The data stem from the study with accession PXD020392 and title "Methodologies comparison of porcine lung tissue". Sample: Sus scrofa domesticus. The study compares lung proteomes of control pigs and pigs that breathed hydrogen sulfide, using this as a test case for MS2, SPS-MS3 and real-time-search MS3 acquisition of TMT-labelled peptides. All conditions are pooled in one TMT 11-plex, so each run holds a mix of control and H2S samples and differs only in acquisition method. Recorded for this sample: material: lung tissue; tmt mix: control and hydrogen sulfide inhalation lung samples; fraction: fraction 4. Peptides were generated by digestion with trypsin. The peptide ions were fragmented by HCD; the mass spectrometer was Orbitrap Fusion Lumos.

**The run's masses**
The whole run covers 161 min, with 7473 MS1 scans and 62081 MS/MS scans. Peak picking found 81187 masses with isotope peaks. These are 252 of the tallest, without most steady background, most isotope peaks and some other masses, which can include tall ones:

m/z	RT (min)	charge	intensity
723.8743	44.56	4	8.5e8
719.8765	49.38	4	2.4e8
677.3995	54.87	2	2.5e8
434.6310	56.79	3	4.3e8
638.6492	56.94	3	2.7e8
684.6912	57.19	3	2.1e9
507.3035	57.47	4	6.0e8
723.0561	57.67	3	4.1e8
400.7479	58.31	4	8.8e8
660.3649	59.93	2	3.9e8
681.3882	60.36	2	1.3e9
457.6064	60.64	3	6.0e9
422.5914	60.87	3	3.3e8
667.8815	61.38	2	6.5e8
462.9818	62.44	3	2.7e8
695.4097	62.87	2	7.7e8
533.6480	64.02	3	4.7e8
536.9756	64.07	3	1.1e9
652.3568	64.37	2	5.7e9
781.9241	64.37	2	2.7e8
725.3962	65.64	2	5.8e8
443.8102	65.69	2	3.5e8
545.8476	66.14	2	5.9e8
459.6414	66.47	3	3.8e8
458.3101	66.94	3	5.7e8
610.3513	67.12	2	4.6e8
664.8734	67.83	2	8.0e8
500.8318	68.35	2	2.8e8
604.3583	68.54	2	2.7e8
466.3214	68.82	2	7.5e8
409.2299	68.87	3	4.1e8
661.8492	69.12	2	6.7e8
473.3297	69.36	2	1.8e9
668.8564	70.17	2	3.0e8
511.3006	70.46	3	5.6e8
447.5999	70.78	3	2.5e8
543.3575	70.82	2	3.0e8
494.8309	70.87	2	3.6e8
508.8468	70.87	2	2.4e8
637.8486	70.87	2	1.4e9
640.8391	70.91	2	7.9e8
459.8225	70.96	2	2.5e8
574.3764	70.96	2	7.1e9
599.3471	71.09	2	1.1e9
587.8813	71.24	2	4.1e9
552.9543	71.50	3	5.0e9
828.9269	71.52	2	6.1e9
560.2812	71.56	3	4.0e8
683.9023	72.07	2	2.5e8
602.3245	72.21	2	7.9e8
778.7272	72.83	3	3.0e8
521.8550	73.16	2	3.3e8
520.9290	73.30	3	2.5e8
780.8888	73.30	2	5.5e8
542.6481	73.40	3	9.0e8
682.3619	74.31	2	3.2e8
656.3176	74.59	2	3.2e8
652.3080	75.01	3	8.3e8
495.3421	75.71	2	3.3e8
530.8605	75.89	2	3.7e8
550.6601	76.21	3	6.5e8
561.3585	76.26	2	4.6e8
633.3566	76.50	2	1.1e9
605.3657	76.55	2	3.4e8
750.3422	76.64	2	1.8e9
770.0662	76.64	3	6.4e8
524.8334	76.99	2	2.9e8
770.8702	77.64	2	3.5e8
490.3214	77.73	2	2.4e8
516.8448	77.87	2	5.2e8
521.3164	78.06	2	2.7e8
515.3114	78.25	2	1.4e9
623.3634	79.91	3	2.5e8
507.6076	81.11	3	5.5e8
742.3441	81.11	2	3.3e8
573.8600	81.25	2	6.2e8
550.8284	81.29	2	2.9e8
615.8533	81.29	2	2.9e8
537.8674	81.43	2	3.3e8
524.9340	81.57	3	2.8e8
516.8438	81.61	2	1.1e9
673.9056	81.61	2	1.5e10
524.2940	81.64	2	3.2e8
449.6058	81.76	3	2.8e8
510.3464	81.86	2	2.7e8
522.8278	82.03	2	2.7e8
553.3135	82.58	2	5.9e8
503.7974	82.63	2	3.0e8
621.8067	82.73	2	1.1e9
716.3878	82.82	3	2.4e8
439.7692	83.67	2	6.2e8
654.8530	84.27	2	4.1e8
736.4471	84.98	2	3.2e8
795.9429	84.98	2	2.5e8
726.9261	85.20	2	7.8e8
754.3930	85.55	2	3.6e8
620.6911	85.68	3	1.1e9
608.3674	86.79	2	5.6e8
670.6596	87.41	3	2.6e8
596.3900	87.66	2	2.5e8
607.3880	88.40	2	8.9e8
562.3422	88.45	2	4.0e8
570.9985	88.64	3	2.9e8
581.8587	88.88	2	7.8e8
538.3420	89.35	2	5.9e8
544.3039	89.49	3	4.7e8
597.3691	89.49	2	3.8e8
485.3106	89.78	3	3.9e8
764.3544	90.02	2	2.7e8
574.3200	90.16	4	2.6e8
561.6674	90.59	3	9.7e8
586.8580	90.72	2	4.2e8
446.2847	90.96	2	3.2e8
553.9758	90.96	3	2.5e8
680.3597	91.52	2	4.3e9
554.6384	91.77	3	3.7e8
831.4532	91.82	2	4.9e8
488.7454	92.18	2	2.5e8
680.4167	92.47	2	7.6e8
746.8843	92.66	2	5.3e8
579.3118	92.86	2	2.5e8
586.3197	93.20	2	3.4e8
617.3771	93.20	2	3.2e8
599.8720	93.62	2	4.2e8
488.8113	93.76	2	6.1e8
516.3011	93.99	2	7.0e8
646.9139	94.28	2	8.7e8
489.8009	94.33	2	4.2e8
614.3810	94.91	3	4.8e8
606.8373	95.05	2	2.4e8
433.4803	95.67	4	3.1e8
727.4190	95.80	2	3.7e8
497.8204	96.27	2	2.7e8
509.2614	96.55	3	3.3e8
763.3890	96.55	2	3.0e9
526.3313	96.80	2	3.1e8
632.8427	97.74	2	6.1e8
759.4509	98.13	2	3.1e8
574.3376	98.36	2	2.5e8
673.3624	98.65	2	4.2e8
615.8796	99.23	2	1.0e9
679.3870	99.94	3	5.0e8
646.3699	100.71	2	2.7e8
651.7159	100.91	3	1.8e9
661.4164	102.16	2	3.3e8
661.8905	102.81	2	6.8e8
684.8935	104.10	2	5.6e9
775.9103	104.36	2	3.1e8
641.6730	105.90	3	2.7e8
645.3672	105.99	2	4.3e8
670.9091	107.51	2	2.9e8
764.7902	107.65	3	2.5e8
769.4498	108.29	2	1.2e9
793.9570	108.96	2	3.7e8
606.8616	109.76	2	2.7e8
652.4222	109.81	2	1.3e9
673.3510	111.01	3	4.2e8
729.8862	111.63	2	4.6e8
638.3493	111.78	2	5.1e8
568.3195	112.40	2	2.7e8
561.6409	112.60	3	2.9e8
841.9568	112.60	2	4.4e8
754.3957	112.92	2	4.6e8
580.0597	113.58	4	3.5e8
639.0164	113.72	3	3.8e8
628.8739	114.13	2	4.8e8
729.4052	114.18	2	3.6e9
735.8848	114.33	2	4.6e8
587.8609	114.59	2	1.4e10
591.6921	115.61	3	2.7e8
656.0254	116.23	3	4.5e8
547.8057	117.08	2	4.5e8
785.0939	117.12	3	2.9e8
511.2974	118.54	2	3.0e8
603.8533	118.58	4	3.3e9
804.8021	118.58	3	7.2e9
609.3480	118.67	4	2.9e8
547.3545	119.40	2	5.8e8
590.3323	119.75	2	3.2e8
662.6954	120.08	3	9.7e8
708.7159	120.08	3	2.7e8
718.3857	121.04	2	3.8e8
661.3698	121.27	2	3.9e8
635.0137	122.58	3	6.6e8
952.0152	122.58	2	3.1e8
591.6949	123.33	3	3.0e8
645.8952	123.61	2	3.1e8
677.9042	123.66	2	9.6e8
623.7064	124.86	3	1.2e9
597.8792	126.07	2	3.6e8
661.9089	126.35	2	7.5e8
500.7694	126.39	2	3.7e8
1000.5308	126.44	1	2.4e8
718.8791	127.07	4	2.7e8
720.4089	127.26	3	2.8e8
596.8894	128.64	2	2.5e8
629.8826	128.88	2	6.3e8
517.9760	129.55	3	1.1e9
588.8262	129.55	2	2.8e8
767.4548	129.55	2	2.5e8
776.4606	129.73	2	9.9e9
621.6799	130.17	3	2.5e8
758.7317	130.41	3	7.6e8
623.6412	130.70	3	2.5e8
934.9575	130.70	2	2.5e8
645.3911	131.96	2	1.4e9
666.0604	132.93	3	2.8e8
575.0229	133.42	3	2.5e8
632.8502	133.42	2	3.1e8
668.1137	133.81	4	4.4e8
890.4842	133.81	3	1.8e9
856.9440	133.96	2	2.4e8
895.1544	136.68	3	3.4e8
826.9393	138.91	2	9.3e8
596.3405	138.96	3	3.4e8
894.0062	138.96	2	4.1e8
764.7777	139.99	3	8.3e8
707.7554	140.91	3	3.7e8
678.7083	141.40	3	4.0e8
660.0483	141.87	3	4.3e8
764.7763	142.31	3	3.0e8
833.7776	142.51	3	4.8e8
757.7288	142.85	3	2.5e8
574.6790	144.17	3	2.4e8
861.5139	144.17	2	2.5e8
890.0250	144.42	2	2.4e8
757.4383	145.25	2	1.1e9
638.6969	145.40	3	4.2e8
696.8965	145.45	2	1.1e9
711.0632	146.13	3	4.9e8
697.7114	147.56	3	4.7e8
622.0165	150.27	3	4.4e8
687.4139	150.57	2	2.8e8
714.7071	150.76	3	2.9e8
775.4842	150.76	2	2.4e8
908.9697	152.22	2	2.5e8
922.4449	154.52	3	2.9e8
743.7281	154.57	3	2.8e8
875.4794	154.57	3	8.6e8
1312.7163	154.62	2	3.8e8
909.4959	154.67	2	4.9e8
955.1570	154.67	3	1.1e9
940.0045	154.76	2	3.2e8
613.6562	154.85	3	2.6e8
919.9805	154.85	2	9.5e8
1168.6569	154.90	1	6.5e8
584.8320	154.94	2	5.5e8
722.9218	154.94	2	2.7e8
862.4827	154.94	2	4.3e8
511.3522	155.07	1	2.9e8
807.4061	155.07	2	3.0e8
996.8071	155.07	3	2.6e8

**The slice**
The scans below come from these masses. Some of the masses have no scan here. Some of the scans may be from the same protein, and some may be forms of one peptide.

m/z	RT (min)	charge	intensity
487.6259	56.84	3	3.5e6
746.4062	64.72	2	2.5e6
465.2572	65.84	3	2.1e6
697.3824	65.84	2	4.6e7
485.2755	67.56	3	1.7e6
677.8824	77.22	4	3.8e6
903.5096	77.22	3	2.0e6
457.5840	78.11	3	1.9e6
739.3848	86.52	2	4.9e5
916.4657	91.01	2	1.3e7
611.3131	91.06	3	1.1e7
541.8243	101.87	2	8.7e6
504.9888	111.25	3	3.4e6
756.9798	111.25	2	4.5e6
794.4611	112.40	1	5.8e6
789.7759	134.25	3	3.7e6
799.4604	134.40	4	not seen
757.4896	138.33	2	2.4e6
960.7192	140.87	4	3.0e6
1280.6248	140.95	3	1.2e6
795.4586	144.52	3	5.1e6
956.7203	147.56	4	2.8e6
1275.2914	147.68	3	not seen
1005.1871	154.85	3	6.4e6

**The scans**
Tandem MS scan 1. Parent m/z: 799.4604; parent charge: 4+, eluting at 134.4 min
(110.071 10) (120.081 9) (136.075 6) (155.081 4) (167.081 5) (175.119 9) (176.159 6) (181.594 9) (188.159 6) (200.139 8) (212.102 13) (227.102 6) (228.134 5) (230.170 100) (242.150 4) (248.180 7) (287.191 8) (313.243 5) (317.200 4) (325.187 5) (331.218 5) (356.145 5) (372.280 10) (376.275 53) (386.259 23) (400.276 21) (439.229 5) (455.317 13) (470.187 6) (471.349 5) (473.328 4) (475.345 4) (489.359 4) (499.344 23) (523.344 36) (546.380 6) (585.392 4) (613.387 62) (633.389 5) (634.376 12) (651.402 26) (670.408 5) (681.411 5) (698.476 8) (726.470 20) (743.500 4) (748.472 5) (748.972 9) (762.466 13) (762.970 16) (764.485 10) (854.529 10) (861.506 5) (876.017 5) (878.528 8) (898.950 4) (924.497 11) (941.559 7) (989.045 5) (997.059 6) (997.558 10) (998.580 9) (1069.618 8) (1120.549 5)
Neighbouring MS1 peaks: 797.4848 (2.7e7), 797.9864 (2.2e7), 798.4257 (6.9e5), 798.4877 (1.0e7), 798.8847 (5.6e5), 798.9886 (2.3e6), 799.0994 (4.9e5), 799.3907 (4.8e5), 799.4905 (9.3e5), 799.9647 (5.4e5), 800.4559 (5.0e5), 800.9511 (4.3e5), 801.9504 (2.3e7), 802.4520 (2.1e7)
Interpreted peaks: 376.275 [y1]; 523.344 [y2]; 651.402 [y3]; 764.485 [y4]; 878.528 [y5]; 287.191 [b1]; 400.276 [b2]; 499.344 [b3]; 613.387 [b4]; 726.470 [b5]; 854.529 [b6]; 941.559 [b7]; 998.580 [b8]; 1069.618 [b9]; 762.466 [b11++]; 997.059 [b15++]; 633.389 [y3-H2O]; 634.376 [y3-NH3]; 861.506 [y5-NH3]; 372.280 [a2]; 471.349 [a3]; 585.392 [a4]; 698.476 [a5]; 200.139 [internal-NL-CO]; 212.102 [internal-NP]; 227.102 [internal-PE]; 228.134 [internal-NL]; 242.150 [internal-LQ]; 325.187 [internal-PNL]; 356.145 [internal-PEE]; 439.229 [internal-NPNL]; 455.317 [internal-PK[+229.1629]]; 470.187 [internal-PEEN]; 681.411 [internal-PK[+229.1629]PE]; 924.497 [internal-PK[+229.1629]PEEN]; 120.081 [imm. F]; 230.170 [intact tag]; 762.970 [b11++ isotope]; 997.558 [b15++ isotope]
Candidate sequences:
#1 [+229.1629]-GLVNLQSGAPK[+229.1629]PEENPNLNIQFK[+229.1629] [near certain]

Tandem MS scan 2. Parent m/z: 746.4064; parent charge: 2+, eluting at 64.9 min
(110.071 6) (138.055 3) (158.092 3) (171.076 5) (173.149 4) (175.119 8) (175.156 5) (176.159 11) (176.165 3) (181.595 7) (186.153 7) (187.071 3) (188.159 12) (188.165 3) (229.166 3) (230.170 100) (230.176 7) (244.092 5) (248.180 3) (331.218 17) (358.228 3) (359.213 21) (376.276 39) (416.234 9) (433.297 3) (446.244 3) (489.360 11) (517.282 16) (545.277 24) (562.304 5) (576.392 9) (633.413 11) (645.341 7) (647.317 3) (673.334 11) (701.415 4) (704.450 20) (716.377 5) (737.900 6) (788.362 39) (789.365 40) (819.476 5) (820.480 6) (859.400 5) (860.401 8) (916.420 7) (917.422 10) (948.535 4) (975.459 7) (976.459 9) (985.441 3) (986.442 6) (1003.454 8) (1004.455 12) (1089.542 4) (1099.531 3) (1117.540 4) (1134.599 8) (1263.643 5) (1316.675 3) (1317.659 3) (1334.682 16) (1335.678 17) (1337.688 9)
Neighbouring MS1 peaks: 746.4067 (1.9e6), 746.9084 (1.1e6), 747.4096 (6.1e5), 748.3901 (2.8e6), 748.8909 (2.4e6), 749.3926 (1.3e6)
Interpreted peaks: 376.276 [y1]; 489.360 [y2]; 576.392 [y3]; 633.413 [y4]; 704.450 [y5]; 819.476 [y6]; 359.213 [b1]; 416.234 [b2]; 545.277 [b3]; 673.334 [b4]; 788.362 [b5]; 859.400 [b6]; 916.420 [b7]; 1003.454 [b8]; 985.441 [b8-H2O]; 331.218 [a1]; 517.282 [a3]; 645.341 [a4]; 975.459 [a8]; 737.900 [prec-NH3++]; 187.071 [internal-GE]; 244.092 [internal-QD]; 230.170 [intact tag]; 789.365 [b5 isotope]
Candidate sequences:
#1 [+229.1629]-EGEQDAGSLK[+229.1629] [near certain]

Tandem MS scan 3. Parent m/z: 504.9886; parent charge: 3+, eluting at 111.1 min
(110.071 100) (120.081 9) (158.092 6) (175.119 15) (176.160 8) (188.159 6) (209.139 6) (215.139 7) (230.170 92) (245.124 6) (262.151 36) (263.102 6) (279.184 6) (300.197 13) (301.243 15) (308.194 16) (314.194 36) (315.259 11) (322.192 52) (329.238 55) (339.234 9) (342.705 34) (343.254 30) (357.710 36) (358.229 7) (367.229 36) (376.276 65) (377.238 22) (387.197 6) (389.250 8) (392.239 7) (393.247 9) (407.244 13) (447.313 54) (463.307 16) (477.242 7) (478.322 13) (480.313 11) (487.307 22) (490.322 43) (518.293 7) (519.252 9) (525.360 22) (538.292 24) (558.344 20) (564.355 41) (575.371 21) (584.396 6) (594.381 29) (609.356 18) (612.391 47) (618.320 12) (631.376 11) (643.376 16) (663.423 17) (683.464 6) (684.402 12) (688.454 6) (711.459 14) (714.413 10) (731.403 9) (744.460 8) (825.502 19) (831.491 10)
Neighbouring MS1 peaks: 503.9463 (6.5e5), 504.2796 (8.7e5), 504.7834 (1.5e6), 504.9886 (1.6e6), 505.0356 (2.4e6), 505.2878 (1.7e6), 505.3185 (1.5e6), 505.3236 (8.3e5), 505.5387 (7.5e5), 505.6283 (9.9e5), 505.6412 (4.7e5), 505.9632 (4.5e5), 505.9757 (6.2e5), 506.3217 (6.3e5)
Interpreted peaks: 376.276 [y1]; 447.313 [y2]; 575.371 [y3]; 688.454 [y4]; 329.238 [b1]; 525.360 [b3]; 612.391 [b4]; 711.459 [b5]; 825.502 [b6]; 558.344 [y3-NH3]; 594.381 [b4-H2O]; 301.243 [a1]; 584.396 [a4]; 683.464 [a5]; 230.170 [intact tag]
Candidate sequences:
#1 [+229.1629]-VPVSVNLQAK[+229.1629] [near certain]
Looks chimeric with: [+229.1629]-HLEINPDHSIIETLR (4+), giving 175.119 [y1]; 389.250 [y3]; 480.313 [b2]; 518.293 [y4]; 609.356 [b3]; 631.376 [y5]; 744.460 [y6]; 831.491 [y7]

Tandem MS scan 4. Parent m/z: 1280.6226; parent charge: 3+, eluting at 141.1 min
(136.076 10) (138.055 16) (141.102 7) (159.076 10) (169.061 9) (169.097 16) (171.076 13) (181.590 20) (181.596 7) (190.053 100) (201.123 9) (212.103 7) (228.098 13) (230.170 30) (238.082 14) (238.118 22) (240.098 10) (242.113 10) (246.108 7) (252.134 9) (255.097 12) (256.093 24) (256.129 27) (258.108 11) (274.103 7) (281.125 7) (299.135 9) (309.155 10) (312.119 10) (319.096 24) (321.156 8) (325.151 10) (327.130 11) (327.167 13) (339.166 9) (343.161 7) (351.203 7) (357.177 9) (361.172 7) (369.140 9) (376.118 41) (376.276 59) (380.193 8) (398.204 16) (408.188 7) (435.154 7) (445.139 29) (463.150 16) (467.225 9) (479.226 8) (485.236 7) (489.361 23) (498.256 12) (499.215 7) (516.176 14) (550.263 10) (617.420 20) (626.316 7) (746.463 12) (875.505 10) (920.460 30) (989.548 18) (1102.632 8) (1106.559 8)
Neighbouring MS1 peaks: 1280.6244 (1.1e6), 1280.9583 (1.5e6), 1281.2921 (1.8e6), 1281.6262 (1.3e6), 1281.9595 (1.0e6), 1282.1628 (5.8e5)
Interpreted peaks: 376.276 [y1]; 489.361 [y2]; 617.420 [y3]; 746.463 [y4]; 875.505 [y5]; 989.548 [y6]; 1102.632 [y7]; 190.053 [b1]; 319.096 [b2]; 376.118 [b3]; 463.150 [b4]; 255.097 [b2-CH4SO]; 312.119 [b3-CH4SO]; 445.139 [b4-H2O]; 516.176 [b5-H2O]; 435.154 [a4]; 228.098 [internal-SAS-H2O]; 238.118 [internal-PAS-H2O]; 246.108 [internal-SAS]; 256.093 [internal-EGS-H2O]; 256.129 [internal-PAS]; 274.103 [internal-EGS]; 327.167 [internal-PASA]; 339.166 [internal-LNE-H2O]; 357.177 [internal-LNE]; 361.172 [internal-STAT]; 398.204 [internal-PASAA]; 485.236 [internal-EQLN]; 498.256 [internal-PASLE]; 626.316 [internal-PASLEQ]; 230.170 [intact tag]
Candidate sequences:
#1 [+42.0106]-M[+15.9949]EGSASTPASAASTATSSSTVATPASLEQLNEEQIK[+229.1629] [very likely]

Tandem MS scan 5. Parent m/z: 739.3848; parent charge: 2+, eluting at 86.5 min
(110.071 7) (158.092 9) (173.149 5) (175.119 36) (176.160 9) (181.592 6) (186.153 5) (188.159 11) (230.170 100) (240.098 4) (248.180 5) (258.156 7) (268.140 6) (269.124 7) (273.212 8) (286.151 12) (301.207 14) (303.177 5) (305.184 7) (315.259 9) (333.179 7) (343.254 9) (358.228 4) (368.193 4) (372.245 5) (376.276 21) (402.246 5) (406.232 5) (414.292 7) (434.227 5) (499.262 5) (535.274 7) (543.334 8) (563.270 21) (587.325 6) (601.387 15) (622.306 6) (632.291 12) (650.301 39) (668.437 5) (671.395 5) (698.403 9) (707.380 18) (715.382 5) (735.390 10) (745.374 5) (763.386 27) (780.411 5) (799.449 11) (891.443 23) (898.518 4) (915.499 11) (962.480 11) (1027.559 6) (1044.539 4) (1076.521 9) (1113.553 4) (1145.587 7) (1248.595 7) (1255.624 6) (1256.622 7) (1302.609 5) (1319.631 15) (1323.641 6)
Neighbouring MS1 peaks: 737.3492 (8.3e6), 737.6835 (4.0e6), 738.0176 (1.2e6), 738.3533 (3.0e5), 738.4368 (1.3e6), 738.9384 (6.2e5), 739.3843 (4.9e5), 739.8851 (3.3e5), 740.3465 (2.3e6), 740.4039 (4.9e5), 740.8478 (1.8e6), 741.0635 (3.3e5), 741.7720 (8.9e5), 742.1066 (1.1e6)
Interpreted peaks: 175.119 [y1]; 303.177 [y2]; 402.246 [y3]; 587.325 [y5]; 715.382 [y6]; 915.499 [y8]; 1044.539 [y9]; 1145.587 [y10]; 333.179 [b1]; 434.227 [b2]; 563.270 [b3]; 650.301 [b4]; 763.386 [b5]; 891.443 [b6]; 962.480 [b7]; 1076.521 [b8]; 158.092 [y1-NH3]; 286.151 [y2-NH3]; 499.262 [y4-NH3]; 632.291 [b4-H2O]; 745.374 [b5-H2O]; 305.184 [a1]; 406.232 [a2]; 535.274 [a3]; 622.306 [a4]; 735.390 [a5]; 230.170 [intact tag]
Candidate sequences:
#1 [+229.1629]-CTESLQANVQR [near certain]

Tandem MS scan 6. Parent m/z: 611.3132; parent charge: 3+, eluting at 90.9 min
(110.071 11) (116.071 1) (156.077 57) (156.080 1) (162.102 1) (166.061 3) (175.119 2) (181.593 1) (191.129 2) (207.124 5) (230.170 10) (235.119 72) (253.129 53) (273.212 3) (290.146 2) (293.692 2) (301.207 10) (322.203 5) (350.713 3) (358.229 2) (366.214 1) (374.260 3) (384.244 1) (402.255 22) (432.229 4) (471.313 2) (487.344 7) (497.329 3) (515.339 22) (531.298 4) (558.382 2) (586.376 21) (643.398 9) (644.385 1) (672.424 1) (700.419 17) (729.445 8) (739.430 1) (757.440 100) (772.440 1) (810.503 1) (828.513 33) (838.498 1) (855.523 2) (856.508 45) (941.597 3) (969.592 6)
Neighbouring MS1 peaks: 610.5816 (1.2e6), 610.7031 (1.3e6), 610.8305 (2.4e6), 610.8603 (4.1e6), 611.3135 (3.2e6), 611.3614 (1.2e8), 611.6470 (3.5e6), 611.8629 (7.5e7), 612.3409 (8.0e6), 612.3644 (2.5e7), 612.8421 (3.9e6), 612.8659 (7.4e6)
Interpreted peaks: 175.119 [y1]; 290.146 [y2]; 432.229 [b2]; 531.298 [b3]; 644.385 [b4]; 772.440 [b5]; 230.170 [intact tag]
Candidate sequences:
#1 [+229.1629]-SDVLQPGAEVTTDDR [very likely]

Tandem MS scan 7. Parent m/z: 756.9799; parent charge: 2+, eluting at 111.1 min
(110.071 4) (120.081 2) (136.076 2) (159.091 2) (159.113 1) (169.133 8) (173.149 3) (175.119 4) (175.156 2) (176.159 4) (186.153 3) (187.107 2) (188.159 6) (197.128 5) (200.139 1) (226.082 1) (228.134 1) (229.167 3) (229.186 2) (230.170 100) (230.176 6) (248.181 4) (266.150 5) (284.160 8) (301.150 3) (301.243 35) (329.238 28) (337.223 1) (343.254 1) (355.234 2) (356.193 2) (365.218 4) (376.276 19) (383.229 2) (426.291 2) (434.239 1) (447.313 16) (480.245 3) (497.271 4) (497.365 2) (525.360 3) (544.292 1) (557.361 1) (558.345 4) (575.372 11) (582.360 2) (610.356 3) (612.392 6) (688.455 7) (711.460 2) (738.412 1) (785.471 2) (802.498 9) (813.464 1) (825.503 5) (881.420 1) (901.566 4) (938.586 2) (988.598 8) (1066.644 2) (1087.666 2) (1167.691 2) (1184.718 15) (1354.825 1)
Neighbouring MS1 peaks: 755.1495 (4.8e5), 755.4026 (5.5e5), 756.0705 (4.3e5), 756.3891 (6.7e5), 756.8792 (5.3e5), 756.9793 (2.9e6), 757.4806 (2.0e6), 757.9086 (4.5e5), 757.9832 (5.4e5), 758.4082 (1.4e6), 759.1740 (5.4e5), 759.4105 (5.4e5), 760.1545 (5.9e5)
The same neutral mass as scan 3, in a different charge state and at about the same time. Shared peaks include scan 3's b3, b4, b5, b6, y1, y2, y3 and y4.
Interpreted peaks: 376.276 [y1]; 447.313 [y2]; 575.372 [y3]; 688.455 [y4]; 802.498 [y5]; 901.566 [y6]; 988.598 [y7]; 1087.666 [y8]; 1184.718 [y9]; 329.238 [b1]; 426.291 [b2]; 525.360 [b3]; 612.392 [b4]; 711.460 [b5]; 825.503 [b6]; 938.586 [b7]; 1066.644 [b8]; 557.361 [y3-H2O]; 558.345 [y3-NH3]; 785.471 [y5-NH3]; 1167.691 [y9-NH3]; 301.243 [a1]; 497.365 [a3]; 159.113 [internal-VS-CO]; 169.133 [internal-PV-CO]; 187.107 [internal-VS]; 197.128 [internal-PV]; 200.139 [internal-NL-CO]; 228.134 [internal-NL]; 266.150 [internal-PVS-H2O]; 284.160 [internal-PVS]; 301.150 [internal-SVN]; 356.193 [internal-NLQ]; 383.229 [internal-PVSV]; 497.271 [internal-PVSVN]; 610.356 [internal-PVSVNL]; 230.170 [intact tag]
Candidate sequences:
#1 [+229.1629]-VPVSVNLQAK[+229.1629] [near certain]

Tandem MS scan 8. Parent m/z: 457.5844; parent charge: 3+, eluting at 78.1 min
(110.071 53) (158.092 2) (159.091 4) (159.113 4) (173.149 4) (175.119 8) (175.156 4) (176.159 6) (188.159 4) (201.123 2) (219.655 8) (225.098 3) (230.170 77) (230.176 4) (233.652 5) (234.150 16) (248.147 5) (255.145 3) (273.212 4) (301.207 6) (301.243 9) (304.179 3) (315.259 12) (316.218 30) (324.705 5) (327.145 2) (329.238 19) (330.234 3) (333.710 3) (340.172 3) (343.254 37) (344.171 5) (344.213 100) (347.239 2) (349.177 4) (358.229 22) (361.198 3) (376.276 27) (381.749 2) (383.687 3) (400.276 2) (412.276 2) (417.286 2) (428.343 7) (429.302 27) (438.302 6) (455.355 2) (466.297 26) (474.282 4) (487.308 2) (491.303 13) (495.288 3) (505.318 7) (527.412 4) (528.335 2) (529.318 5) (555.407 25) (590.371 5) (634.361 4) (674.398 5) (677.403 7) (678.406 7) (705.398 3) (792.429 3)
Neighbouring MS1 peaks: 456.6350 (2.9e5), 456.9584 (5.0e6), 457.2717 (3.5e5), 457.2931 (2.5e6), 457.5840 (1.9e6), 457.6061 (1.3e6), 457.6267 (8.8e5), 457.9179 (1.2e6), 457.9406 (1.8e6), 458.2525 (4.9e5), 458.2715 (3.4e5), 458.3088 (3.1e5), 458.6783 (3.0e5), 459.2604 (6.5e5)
Interpreted peaks: 175.119 [y1]; 361.198 [y2]; 474.282 [y3]; 674.398 [y5]; 301.207 [b1]; 358.229 [b2]; 495.288 [b3]; 248.147 [b3++]; 349.177 [b5++]; 158.092 [y1-NH3]; 344.171 [y2-NH3]; 340.172 [b5-H2O++]; 383.687 [b6-H2O++]; 273.212 [a1]; 330.234 [a2]; 110.071 [imm. H]; 159.091 [imm. W]; 230.170 [intact tag]
Candidate sequences:
#1 [+229.1629]-AGHSDSLLWR [near certain]

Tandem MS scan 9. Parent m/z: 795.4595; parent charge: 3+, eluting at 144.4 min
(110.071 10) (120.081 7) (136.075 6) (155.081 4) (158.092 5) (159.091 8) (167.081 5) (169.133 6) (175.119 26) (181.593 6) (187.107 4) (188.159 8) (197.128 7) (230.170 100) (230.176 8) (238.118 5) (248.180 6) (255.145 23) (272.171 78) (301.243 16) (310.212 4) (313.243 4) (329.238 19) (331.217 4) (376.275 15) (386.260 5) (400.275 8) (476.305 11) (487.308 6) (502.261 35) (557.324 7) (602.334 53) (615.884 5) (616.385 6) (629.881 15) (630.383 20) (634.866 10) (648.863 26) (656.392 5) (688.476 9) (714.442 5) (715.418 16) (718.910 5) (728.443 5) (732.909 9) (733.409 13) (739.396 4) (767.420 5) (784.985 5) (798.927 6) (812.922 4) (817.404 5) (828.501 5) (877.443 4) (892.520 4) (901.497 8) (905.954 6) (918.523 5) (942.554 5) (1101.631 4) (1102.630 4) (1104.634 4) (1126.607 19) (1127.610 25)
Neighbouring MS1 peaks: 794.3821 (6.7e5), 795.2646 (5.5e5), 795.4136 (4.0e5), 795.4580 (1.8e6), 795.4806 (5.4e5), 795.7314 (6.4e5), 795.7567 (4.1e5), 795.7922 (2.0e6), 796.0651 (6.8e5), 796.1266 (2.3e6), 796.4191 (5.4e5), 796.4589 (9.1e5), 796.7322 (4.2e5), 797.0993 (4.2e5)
Interpreted peaks: 175.119 [y1]; 272.171 [y2]; 502.261 [y4]; 817.404 [y7]; 1126.607 [y10]; 329.238 [b1]; 400.275 [b2]; 487.308 [b3]; 602.334 [b4]; 715.418 [b5]; 901.497 [b6]; 629.881 [b7++]; 158.092 [y1-NH3]; 255.145 [y2-NH3]; 301.243 [a1]; 169.133 [internal-PV-CO]; 197.128 [internal-PV]; 310.212 [internal-PVL]; 159.091 [imm. W]; 230.170 [intact tag]; 630.383 [b7++ isotope]; 1127.610 [y10 isotope]
Candidate sequences:
#1 [+229.1629]-VASDIWK[+229.1629]PVLSIDTEPR [near certain]

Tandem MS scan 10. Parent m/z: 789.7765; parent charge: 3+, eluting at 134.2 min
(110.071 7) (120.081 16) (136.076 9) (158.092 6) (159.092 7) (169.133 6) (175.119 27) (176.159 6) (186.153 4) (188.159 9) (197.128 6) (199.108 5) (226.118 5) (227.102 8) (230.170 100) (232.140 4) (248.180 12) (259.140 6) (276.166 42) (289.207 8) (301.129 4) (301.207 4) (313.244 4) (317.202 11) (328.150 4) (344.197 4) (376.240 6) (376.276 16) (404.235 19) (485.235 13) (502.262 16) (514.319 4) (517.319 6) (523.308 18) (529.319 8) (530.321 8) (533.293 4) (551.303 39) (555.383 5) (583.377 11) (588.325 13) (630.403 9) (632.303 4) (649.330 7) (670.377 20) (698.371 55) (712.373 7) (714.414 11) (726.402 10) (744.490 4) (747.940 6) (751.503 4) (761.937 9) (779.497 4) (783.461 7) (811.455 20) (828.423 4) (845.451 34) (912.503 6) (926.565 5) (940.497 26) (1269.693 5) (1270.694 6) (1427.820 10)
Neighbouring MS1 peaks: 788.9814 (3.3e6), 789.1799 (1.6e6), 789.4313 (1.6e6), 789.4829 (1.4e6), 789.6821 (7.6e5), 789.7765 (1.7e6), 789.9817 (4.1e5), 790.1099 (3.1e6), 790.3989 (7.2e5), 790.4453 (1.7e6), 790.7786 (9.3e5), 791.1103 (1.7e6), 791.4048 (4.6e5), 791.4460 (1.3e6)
Interpreted peaks: 175.119 [y1]; 276.166 [y2]; 502.262 [y4]; 649.330 [y5]; 845.451 [y7]; 1427.820 [y10]; 714.414 [y10++]; 317.202 [b1]; 404.235 [b2]; 551.303 [b3]; 698.371 [b4]; 811.455 [b5]; 940.497 [b6]; 761.937 [b9++]; 158.092 [y1-NH3]; 259.140 [y2-NH3]; 485.235 [y4-NH3]; 632.303 [y5-NH3]; 828.423 [y7-NH3]; 533.293 [b3-H2O]; 289.207 [a1]; 376.240 [a2]; 523.308 [a3]; 670.377 [a4]; 783.461 [a5]; 912.503 [a6]; 169.133 [internal-PV-CO]; 197.128 [internal-PV]; 199.108 [internal-EP-CO]; 226.118 [internal-PQ]; 227.102 [internal-EP]; 328.150 [internal-PET]; 344.197 [internal-PVF]; 583.377 [internal-PQK[+229.1629]]; 779.497 [internal-PQK[+229.1629]PV]; 926.565 [internal-PQK[+229.1629]PVF]; 120.081 [imm. F]; 230.170 [intact tag]
Candidate sequences:
#1 [+229.1629]-SSFFIEPQK[+229.1629]PVFPETR [near certain]

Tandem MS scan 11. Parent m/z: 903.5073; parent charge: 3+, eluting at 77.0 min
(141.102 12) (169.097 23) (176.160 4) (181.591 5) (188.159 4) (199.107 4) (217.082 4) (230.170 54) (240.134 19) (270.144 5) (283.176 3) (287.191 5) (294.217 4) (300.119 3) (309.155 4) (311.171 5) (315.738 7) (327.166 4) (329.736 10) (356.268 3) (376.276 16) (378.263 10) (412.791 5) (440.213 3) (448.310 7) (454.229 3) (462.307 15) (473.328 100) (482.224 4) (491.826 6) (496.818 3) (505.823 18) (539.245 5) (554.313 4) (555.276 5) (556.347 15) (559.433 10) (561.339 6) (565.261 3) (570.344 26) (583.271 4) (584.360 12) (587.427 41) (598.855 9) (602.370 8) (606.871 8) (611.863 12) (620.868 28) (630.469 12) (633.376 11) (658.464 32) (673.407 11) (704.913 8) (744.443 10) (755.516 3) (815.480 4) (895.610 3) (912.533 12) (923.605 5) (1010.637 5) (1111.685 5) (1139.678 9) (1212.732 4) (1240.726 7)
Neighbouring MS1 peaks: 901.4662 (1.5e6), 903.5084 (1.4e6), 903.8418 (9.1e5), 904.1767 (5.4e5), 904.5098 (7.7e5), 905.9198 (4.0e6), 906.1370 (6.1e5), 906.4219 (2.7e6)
Interpreted peaks: 376.276 [y1]; 473.328 [y2]; 602.370 [y3]; 673.407 [y4]; 744.443 [y5]; 815.480 [y6]; 912.533 [y7]; 587.427 [b1]; 294.217 [b1++]; 658.464 [b2]; 329.736 [b2++]; 755.516 [b3]; 378.263 [b3++]; 923.605 [b5]; 462.307 [b5++]; 1010.637 [b6]; 505.823 [b6++]; 1139.678 [b7]; 570.344 [b7++]; 1240.726 [b8]; 620.868 [b8++]; 704.913 [b10++]; 584.360 [y3-H2O]; 496.818 [b6-H2O++]; 561.339 [b7-H2O++]; 611.863 [b8-H2O++]; 559.433 [a1]; 630.469 [a2]; 895.610 [a5]; 1111.685 [a7]; 1212.732 [a8]; 141.102 [internal-AP-CO]; 169.097 [internal-AP]; 199.107 [internal-TP]; 217.082 [internal-SE]; 240.134 [internal-PAA]; 270.144 [internal-TPA]; 311.171 [internal-PAAA]; 327.166 [internal-PAAS]; 440.213 [internal-PAAAE]; 482.224 [internal-PPASE]; 583.271 [internal-PPASET]; 230.170 [intact tag]
Candidate sequences:
#1 [+229.1629]-K[+229.1629]APPASETPAASETPAAAEPK[+229.1629] [near certain]

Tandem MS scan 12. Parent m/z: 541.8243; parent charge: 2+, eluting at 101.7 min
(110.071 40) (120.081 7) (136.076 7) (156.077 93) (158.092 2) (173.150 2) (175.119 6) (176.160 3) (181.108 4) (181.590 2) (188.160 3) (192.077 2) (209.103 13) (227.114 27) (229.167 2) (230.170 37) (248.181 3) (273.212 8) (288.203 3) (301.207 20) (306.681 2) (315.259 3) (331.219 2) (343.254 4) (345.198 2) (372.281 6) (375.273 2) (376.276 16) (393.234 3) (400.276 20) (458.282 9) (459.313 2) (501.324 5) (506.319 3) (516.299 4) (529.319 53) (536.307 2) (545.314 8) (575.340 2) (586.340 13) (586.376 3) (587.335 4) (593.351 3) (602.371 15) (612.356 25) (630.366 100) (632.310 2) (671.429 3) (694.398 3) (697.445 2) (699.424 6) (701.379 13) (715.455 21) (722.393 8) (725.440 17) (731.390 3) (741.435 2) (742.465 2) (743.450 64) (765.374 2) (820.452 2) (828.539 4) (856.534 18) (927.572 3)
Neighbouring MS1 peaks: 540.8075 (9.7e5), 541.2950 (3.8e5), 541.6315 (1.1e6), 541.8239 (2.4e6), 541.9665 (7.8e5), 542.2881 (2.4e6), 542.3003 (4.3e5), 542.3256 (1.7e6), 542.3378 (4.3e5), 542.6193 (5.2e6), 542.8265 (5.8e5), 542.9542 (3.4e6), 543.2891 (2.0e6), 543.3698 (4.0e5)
Interpreted peaks: 156.077 [y1]; 227.114 [y2]; 301.207 [b1]; 400.276 [b2]; 529.319 [b3]; 630.366 [b4]; 743.450 [b5]; 856.534 [b6]; 927.572 [b7]; 209.103 [y2-H2O]; 612.356 [b4-H2O]; 725.440 [b5-H2O]; 273.212 [a1]; 372.281 [a2]; 501.324 [a3]; 602.371 [a4]; 715.455 [a5]; 828.539 [a6]; 110.071 [imm. H]; 230.170 [intact tag]
Candidate sequences:
#1 [+229.1629]-AVETLLAH [near certain]

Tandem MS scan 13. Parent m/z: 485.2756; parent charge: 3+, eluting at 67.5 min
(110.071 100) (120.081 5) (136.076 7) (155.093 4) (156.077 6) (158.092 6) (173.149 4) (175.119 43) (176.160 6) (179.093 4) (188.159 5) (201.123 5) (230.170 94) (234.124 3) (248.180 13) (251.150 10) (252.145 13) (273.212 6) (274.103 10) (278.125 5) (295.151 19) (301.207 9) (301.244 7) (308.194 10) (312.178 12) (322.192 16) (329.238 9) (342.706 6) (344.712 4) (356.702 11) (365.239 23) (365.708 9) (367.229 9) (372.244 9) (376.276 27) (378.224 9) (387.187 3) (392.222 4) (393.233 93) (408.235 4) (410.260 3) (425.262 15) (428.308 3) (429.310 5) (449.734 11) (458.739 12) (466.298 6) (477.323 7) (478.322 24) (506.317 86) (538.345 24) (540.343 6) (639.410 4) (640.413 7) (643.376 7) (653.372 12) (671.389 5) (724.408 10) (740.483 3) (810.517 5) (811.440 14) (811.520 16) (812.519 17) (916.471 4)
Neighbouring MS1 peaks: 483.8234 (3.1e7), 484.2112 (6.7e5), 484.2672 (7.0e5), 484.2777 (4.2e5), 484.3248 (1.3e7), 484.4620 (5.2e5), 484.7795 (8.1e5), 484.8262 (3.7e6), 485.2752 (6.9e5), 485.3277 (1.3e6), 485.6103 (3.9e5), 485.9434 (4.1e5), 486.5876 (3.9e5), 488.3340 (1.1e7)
Interpreted peaks: 175.119 [y1]; 312.178 [y2]; 425.262 [y3]; 538.345 [y4]; 653.372 [y5]; 724.408 [y6]; 811.440 [y7]; 393.233 [b1]; 506.317 [b2]; 643.376 [b3]; 322.192 [b3++]; 365.708 [b4++]; 916.471 [b6]; 458.739 [b6++]; 158.092 [y1-NH3]; 295.151 [y2-NH3]; 408.235 [y3-NH3]; 356.702 [b4-H2O++]; 392.222 [b5-H2O++]; 449.734 [b6-H2O++]; 365.239 [a1]; 478.322 [a2]; 251.150 [internal-IH]; 274.103 [internal-SAD]; 387.187 [internal-SADI]; 110.071 [imm. H]; 136.076 [imm. Y]; 230.170 [intact tag]
Candidate sequences:
#1 [+229.1629]-YIHSADIIHR [near certain]

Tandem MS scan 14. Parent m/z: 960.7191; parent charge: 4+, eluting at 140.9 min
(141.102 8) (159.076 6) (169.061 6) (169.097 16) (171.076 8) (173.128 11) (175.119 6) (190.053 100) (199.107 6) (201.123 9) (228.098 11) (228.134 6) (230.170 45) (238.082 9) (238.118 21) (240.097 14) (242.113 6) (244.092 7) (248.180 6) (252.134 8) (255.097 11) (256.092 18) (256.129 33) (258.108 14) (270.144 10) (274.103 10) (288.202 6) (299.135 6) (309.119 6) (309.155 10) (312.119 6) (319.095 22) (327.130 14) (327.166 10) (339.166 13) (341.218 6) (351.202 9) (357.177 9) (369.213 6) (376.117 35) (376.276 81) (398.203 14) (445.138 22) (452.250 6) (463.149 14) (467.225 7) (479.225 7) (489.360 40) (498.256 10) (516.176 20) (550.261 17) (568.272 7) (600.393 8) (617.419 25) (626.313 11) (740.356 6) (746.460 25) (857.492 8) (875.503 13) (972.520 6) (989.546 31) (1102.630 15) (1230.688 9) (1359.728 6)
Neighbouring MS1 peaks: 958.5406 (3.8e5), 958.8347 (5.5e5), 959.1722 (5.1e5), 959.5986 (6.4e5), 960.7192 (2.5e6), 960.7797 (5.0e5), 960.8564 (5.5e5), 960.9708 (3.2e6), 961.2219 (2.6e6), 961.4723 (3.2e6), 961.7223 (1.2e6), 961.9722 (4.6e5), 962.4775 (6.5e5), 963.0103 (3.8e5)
The same neutral mass as scan 4, in a different charge state and at about the same time. The peaks in common include that scan's b4, y1, y2, y3, y4, y5, y6 and y7.
Interpreted peaks: 376.276 [y1]; 489.360 [y2]; 617.419 [y3]; 746.460 [y4]; 875.503 [y5]; 989.546 [y6]; 1102.630 [y7]; 1230.688 [y8]; 1359.728 [y9]; 190.053 [b1]; 319.095 [b2]; 376.117 [b3]; 463.149 [b4]; 600.393 [y3-NH3]; 857.492 [y5-H2O]; 972.520 [y6-NH3]; 255.097 [b2-CH4SO]; 312.119 [b3-CH4SO]; 445.138 [b4-H2O]; 516.176 [b5-H2O]; 141.102 [internal-PA-CO]; 159.076 [internal-SA]; 169.097 [internal-PA]; 173.128 [internal-TV-CO]; 199.107 [internal-TP]; 201.123 [internal-TV]; 228.134 [internal-LN]; 238.118 [internal-PAS-H2O]; 240.097 [internal-EQ-H2O]; 244.092 [internal-NE]; 252.134 [internal-TPA-H2O]; 256.092 [internal-EGS-H2O]; 256.129 [internal-PAS]; 258.108 [internal-EQ]; 270.144 [internal-TPA]; 274.103 [internal-EGS]; 327.166 [internal-PASA]; 339.166 [internal-LNE-H2O]; 357.177 [internal-LNE]; 369.213 [internal-VATP]; 398.203 [internal-PASAA]; 498.256 [internal-PASLE]; 626.313 [internal-PASLEQ]; 230.170 [intact tag]
Candidate sequences:
#1 [+42.0106]-M[+15.9949]EGSASTPASAASTATSSSTVATPASLEQLNEEQIK[+229.1629] [very likely]

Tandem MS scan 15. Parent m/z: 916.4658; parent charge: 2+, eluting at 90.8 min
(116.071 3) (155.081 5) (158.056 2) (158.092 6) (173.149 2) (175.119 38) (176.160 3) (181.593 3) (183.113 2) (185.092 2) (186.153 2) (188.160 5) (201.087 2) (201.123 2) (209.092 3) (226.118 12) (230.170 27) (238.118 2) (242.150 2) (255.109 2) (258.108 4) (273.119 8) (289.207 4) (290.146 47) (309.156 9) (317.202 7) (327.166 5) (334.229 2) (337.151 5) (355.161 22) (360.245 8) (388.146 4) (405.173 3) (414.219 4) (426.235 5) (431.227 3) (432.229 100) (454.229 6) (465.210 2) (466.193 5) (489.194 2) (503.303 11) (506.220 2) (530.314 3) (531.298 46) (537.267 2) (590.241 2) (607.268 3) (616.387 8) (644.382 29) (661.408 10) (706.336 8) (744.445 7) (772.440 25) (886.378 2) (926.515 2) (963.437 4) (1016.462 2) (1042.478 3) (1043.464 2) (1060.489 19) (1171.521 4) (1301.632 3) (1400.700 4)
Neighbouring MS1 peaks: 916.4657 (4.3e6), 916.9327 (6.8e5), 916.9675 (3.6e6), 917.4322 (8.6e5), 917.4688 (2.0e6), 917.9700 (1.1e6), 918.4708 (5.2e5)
Same neutral mass as scan 6, at another charge and at about the same time. Shared peaks include scan 6's b2, b3, b4, b5, y1 and y2.
Interpreted peaks: 175.119 [y1]; 290.146 [y2]; 405.173 [y3]; 506.220 [y4]; 607.268 [y5]; 706.336 [y6]; 963.437 [y9]; 1060.489 [y10]; 1301.632 [y12]; 1400.700 [y13]; 317.202 [b1]; 432.229 [b2]; 531.298 [b3]; 644.382 [b4]; 772.440 [b5]; 926.515 [b7]; 158.092 [y1-NH3]; 273.119 [y2-NH3]; 388.146 [y3-NH3]; 489.194 [y4-NH3]; 590.241 [y5-NH3]; 1042.478 [y10-H2O]; 1043.464 [y10-NH3]; 1171.521 [y11-NH3]; 414.219 [b2-H2O]; 289.207 [a1]; 503.303 [a3]; 616.387 [a4]; 744.445 [a5]; 155.081 [internal-PG]; 183.113 [internal-VT-H2O]; 201.087 [internal-AE]; 201.123 [internal-VT]; 226.118 [internal-QP]; 242.150 [internal-LQ]; 258.108 [internal-GAE]; 355.161 [internal-PGAE]; 454.229 [internal-PGAEV]; 230.170 [intact tag]
Candidate sequences:
#1 [+229.1629]-SDVLQPGAEVTTDDR [near certain]

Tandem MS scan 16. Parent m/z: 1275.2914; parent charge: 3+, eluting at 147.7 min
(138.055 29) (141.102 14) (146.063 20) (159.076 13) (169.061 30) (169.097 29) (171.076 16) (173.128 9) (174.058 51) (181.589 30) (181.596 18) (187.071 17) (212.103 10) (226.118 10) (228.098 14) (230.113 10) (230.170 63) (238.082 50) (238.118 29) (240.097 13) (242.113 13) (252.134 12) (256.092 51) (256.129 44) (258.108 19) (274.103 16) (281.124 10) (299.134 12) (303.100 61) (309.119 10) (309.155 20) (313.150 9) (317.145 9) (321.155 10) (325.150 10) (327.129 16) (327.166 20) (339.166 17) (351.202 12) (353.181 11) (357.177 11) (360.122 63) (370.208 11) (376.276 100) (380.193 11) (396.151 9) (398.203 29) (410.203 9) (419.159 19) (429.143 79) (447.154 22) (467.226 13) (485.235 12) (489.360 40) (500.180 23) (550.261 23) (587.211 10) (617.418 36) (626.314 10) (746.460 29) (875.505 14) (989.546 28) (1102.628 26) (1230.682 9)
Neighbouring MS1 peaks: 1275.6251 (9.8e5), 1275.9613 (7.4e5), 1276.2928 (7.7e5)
Relative to scan 4, this peptide measures about 15.99 Da lighter. Recurring here: that scan's y1, y2, y3, y4, y5, y6 and y7. Shifted by that mass: that scan's b1 to 174.058, b2 to 303.100, b3 to 360.122, b4 to 447.154.
Interpreted peaks: 376.276 [y1]; 489.360 [y2]; 617.418 [y3]; 746.460 [y4]; 875.505 [y5]; 989.546 [y6]; 1102.628 [y7]; 1230.682 [y8]; 174.058 [b1]; 303.100 [b2]; 360.122 [b3]; 447.154 [b4]; 429.143 [b4-H2O]; 500.180 [b5-H2O]; 587.211 [b6-H2O]; 146.063 [a1]; 419.159 [a4]; 141.102 [internal-PA-CO]; 159.076 [internal-SA]; 169.061 [internal-EG-H2O]; 169.097 [internal-PA]; 187.071 [internal-EG]; 212.103 [internal-ASA-H2O]; 230.113 [internal-ASA]; 238.118 [internal-PAS-H2O]; 240.097 [internal-EQ-H2O]; 256.092 [internal-EGS-H2O]; 256.129 [internal-PAS]; 258.108 [internal-EQ]; 274.103 [internal-EGS]; 317.145 [internal-SAAS]; 327.166 [internal-PASA]; 339.166 [internal-LNE-H2O]; 357.177 [internal-LNE]; 398.203 [internal-PASAA]; 485.235 [internal-EQLN]; 626.314 [internal-PASLEQ]; 230.170 [intact tag]
Candidate sequences:
#1 [+42.0106]-MEGSASTPASAASTATSSSTVATPASLEQLNEEQIK[+229.1629] [very likely]

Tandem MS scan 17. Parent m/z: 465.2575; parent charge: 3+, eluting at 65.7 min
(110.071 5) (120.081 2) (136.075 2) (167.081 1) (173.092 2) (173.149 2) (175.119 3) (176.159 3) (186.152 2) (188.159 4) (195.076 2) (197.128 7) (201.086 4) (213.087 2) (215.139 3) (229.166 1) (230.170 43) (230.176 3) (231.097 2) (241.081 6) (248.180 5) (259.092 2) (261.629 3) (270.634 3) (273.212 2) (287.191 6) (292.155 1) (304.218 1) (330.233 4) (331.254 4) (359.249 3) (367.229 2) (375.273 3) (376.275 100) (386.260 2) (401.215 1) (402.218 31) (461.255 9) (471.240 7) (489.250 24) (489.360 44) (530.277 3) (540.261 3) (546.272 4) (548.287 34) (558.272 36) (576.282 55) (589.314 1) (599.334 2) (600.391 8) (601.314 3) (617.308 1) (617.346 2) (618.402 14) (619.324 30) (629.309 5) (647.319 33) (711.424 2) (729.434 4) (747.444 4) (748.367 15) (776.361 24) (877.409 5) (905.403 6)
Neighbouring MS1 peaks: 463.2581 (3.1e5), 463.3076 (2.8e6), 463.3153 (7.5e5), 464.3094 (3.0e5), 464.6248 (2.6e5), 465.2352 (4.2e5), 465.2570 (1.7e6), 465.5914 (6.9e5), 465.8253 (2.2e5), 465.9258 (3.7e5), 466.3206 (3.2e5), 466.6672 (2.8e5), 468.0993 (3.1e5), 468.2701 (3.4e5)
Interpreted peaks: 376.275 [y1]; 489.360 [y2]; 618.402 [y3]; 747.444 [y4]; 287.191 [b1]; 402.218 [b2]; 489.250 [b3]; 576.282 [b4]; 647.319 [b5]; 776.361 [b6]; 905.403 [b7]; 359.249 [y1-NH3]; 600.391 [y3-H2O]; 729.434 [y4-H2O]; 471.240 [b3-H2O]; 558.272 [b4-H2O]; 629.309 [b5-H2O]; 461.255 [a3]; 548.287 [a4]; 619.324 [a5]; 748.367 [a6]; 877.409 [a7]; 173.092 [internal-AE-CO]; 201.086 [internal-AE]; 231.097 [internal-EE-CO]; 241.081 [internal-EE-H2O]; 259.092 [internal-EE]; 230.170 [intact tag]
Candidate sequences:
#1 [+229.1629]-GDSSAEELK[+229.1629] [near certain]

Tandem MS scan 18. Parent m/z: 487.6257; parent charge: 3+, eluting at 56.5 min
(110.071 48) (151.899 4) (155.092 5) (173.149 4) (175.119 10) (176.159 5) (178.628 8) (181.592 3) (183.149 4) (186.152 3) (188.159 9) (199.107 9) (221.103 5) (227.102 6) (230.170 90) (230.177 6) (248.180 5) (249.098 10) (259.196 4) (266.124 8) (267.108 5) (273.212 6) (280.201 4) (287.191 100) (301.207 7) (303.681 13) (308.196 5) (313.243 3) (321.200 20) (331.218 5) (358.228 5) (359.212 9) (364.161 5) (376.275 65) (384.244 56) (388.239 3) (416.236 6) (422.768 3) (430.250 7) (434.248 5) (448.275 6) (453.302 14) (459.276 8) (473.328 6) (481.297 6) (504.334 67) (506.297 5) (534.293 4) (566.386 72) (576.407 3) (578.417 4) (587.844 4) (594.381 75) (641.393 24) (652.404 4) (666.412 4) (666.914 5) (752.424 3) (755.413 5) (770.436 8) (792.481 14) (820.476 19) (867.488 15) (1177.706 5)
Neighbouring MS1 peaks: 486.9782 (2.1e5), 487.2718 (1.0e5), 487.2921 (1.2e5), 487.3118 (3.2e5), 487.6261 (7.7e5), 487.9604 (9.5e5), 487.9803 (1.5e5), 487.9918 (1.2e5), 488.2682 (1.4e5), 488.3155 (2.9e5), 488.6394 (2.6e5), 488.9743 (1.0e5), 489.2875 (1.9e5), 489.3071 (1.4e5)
Interpreted peaks: 376.275 [y1]; 504.334 [y2]; 641.393 [y3]; 321.200 [y3++]; 770.436 [y4]; 867.488 [y5]; 434.248 [y5++]; 587.844 [y8++]; 287.191 [b1]; 384.244 [b2]; 481.297 [b3]; 594.381 [b4]; 820.476 [b6]; 752.424 [y4-H2O]; 534.293 [b8-H2O++]; 259.196 [a1]; 453.302 [a3]; 566.386 [a4]; 792.481 [a6]; 199.107 [internal-PE-CO]; 227.102 [internal-PE]; 249.098 [internal-EH-H2O]; 266.124 [internal-HQ]; 267.108 [internal-EH]; 308.196 [internal-PPL]; 364.161 [internal-PEH]; 110.071 [imm. H]; 230.170 [intact tag]
Candidate sequences:
#1 [+229.1629]-GPPLPEHQK[+229.1629] [near certain]

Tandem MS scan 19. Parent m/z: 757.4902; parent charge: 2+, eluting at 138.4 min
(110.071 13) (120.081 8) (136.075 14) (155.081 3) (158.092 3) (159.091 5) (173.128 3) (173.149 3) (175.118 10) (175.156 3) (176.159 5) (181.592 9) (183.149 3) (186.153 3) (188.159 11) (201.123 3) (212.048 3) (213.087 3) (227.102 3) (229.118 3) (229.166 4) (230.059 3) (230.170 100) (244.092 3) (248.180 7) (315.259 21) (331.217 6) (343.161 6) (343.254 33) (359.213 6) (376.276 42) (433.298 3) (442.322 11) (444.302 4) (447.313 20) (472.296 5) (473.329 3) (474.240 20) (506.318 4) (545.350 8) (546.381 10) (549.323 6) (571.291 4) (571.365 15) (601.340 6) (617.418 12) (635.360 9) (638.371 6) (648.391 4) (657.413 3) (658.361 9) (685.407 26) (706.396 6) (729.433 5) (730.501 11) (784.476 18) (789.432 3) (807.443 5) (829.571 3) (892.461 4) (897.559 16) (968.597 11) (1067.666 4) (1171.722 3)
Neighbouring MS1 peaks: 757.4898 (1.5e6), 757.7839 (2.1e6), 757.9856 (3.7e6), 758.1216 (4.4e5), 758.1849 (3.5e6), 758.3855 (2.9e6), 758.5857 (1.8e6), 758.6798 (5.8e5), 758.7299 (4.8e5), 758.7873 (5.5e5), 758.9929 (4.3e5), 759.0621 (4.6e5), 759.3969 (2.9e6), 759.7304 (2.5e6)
Interpreted peaks: 376.276 [y1]; 447.313 [y2]; 546.381 [y3]; 617.418 [y4]; 730.501 [y5]; 829.571 [y6]; 1171.722 [y9]; 343.254 [b1]; 442.322 [b2]; 571.365 [b3]; 685.407 [b4]; 784.476 [b5]; 897.559 [b6]; 968.597 [b7]; 1067.666 [b8]; 315.259 [a1]; 657.413 [a4]; 201.123 [internal-VE-CO]; 229.118 [internal-VE]; 244.092 [internal-EN]; 343.161 [internal-VEN]; 230.170 [intact tag]
Candidate sequences:
#1 [+229.1629]-IVENVLAVAK[+229.1629] [near certain]

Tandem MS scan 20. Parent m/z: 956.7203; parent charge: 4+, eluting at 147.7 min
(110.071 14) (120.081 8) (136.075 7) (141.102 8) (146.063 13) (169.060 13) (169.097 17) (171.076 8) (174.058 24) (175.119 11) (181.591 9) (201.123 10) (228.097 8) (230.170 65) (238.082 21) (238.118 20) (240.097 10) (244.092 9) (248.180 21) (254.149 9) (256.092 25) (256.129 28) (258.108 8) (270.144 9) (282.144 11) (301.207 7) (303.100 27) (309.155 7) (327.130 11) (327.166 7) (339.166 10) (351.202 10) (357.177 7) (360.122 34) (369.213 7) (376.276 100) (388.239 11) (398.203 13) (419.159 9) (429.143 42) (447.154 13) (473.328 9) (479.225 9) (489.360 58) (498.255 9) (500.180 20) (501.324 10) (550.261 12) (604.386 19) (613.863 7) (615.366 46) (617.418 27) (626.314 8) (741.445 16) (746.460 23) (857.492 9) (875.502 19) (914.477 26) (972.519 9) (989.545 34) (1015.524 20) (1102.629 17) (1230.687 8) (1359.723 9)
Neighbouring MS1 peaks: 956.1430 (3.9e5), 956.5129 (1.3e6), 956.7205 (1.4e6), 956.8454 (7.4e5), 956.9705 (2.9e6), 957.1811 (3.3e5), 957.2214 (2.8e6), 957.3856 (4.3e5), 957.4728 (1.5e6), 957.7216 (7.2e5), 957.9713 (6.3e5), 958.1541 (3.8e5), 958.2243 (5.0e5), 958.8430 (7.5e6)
The same neutral mass as scan 16, in a different charge state and at about the same time. The peaks in common include that scan's y1, y2, y3, y4, y5, y6, y7 and y8.
Interpreted peaks: 376.276 [y1]; 489.360 [y2]; 617.418 [y3]; 746.460 [y4]; 875.502 [y5]; 989.545 [y6]; 1102.629 [y7]; 1230.687 [y8]; 1359.723 [y9]; 174.058 [b1]; 303.100 [b2]; 360.122 [b3]; 447.154 [b4]; 857.492 [y5-H2O]; 972.519 [y6-NH3]; 429.143 [b4-H2O]; 500.180 [b5-H2O]; 146.063 [a1]; 419.159 [a4]; 141.102 [internal-PA-CO]; 169.097 [internal-PA]; 201.123 [internal-TV]; 238.118 [internal-PAS-H2O]; 240.097 [internal-EQ-H2O]; 244.092 [internal-NE]; 256.129 [internal-PAS]; 258.108 [internal-EQ]; 270.144 [internal-TPA]; 327.166 [internal-PASA]; 339.166 [internal-LNE-H2O]; 357.177 [internal-LNE]; 369.213 [internal-VATP]; 398.203 [internal-PASAA]; 498.255 [internal-PASLE]; 626.314 [internal-PASLEQ]; 230.170 [intact tag]
Candidate sequences:
#1 [+42.0106]-MEGSASTPASAASTATSSSTVATPASLEQLNEEQIK[+229.1629] [very likely]
Looks chimeric with: [+229.1629]-ASLNPSDTPPSIVNEDFLHDLK[+229.1629] (3+), giving 388.239 [b2]; 501.324 [b3]; 604.386 [y3]; 615.366 [b4]; 741.445 [y4]; 914.477 [b7]; 1015.524 [b8]

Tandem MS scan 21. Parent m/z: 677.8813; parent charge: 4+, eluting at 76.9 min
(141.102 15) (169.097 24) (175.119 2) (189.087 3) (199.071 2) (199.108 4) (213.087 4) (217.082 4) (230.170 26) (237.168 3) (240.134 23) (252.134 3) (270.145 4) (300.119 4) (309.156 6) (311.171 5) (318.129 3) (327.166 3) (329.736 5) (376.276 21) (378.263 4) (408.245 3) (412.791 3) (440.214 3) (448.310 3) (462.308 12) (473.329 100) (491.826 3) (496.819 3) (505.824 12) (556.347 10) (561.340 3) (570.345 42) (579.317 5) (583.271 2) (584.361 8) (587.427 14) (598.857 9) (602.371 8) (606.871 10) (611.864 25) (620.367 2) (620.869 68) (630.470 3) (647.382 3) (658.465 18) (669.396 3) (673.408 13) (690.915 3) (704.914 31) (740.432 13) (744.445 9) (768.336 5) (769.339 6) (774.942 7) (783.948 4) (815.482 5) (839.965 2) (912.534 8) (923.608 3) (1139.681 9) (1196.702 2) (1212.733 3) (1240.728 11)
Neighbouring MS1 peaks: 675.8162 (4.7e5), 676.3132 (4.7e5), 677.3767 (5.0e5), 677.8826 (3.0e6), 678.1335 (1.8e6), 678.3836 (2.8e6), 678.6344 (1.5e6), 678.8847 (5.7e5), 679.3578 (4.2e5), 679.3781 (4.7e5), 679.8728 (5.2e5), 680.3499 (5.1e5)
The same neutral mass as scan 11, at another charge and at about the same time. Shared peaks include that scan's b10++, y1, y2, y3, y4, y5, y6 and y7.
Interpreted peaks: 376.276 [y1]; 473.329 [y2]; 237.168 [y2++]; 602.371 [y3]; 673.408 [y4]; 744.445 [y5]; 815.482 [y6]; 408.245 [y6++]; 912.534 [y7]; 587.427 [b1]; 658.465 [b2]; 329.736 [b2++]; 378.263 [b3++]; 923.608 [b5]; 462.308 [b5++]; 505.824 [b6++]; 1139.681 [b7]; 570.345 [b7++]; 1240.728 [b8]; 620.869 [b8++]; 669.396 [b9++]; 704.914 [b10++]; 740.432 [b11++]; 783.948 [b12++]; 584.361 [y3-H2O]; 496.819 [b6-H2O++]; 561.340 [b7-H2O++]; 611.864 [b8-H2O++]; 774.942 [b12-H2O++]; 630.470 [a2]; 1212.733 [a8]; 141.102 [internal-AP-CO]; 169.097 [internal-AP]; 189.087 [internal-SE-CO]; 199.071 [internal-SE-H2O]; 199.108 [internal-TP]; 217.082 [internal-SE]; 240.134 [internal-PAA]; 252.134 [internal-TPA-H2O]; 270.145 [internal-TPA]; 300.119 [internal-SET-H2O]; 311.171 [internal-PAAA]; 318.129 [internal-SET]; 327.166 [internal-PAAS]; 440.214 [internal-PAAAE]; 583.271 [internal-PPASET]; 230.170 [intact tag]
Candidate sequences:
#1 [+229.1629]-K[+229.1629]APPASETPAASETPAAAEPK[+229.1629] [near certain]

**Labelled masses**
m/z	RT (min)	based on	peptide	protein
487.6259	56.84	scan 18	[+229.1629]-GPPLPEHQK[+229.1629]	Chromosome alignment-maintaining phosphoprotein 1 (A0A8D0IVY9)
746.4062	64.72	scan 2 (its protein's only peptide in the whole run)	[+229.1629]-EGEQDAGSLK[+229.1629]	Zinc finger CCCH domain-containing protein 4 (A0A8D0R159) (rests on one peptide)
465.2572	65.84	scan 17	[+229.1629]-GDSSAEELK[+229.1629]	60S ribosomal protein L13 (A0A8D0RLQ4)
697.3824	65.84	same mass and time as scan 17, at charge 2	[+229.1629]-GDSSAEELK[+229.1629]	60S ribosomal protein L13 (A0A8D0RLQ4)
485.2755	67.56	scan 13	[+229.1629]-YIHSADIIHR	MAPK14
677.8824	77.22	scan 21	[+229.1629]-K[+229.1629]APPASETPAASETPAAAEPK[+229.1629]	RSL1D1
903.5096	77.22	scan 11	[+229.1629]-K[+229.1629]APPASETPAASETPAAAEPK[+229.1629]	RSL1D1
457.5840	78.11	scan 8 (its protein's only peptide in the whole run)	[+229.1629]-AGHSDSLLWR	CLN8 (rests on one peptide)
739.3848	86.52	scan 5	[+229.1629]-CTESLQANVQR	60S ribosomal protein L13 (A0A8D0RLQ4)
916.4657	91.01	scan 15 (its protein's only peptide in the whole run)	[+229.1629]-SDVLQPGAEVTTDDR	SEC24C (rests on one peptide)
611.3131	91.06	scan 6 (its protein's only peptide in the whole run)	[+229.1629]-SDVLQPGAEVTTDDR	SEC24C (rests on one peptide)
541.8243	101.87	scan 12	[+229.1629]-AVETLLAH	RSL1D1
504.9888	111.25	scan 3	[+229.1629]-VPVSVNLQAK[+229.1629]	RSL1D1
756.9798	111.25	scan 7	[+229.1629]-VPVSVNLQAK[+229.1629]	RSL1D1
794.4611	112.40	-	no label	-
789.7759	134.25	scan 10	[+229.1629]-SSFFIEPQK[+229.1629]PVFPETR	Chromosome alignment-maintaining phosphoprotein 1 (A0A8D0IVY9)
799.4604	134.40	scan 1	[+229.1629]-GLVNLQSGAPK[+229.1629]PEENPNLNIQFK[+229.1629]	AP3M1
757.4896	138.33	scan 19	[+229.1629]-IVENVLAVAK[+229.1629]	RSL1D1
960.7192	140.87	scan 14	[+42.0106]-M[+15.9949]EGSASTPASAASTATSSSTVATPASLEQLNEEQIK[+229.1629]	RSL1D1
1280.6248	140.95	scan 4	[+42.0106]-M[+15.9949]EGSASTPASAASTATSSSTVATPASLEQLNEEQIK[+229.1629]	RSL1D1
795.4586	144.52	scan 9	[+229.1629]-VASDIWK[+229.1629]PVLSIDTEPR	Chromosome alignment-maintaining phosphoprotein 1 (A0A8D0IVY9)
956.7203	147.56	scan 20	[+42.0106]-MEGSASTPASAASTATSSSTVATPASLEQLNEEQIK[+229.1629]	RSL1D1
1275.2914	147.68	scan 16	[+42.0106]-MEGSASTPASAASTATSSSTVATPASLEQLNEEQIK[+229.1629]	RSL1D1
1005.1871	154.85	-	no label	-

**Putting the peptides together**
- Scans 3, 4, 7, 11, 12, 14, 16, 19, 20 and 21: 5 peptides of Ribosomal L1 domain-containing protein 1 (RSL1D1, A0A0B8RSA8). These scans cover residues 1-36, 38-45, 178-187, 225-234 and 405-425 of its 493 residues.
- Scans 5 and 17: 2 peptides of 60S ribosomal protein L13 (A0A8D0RLQ4). These scans cover residues 355-365 and 386-394 of its 460 residues.
- Scans 9, 10 and 18: 3 peptides of Chromosome alignment-maintaining phosphoprotein 1 (A0A8D0IVY9). These scans cover residues 113-121, 501-516 and 529-545 of its 831 residues.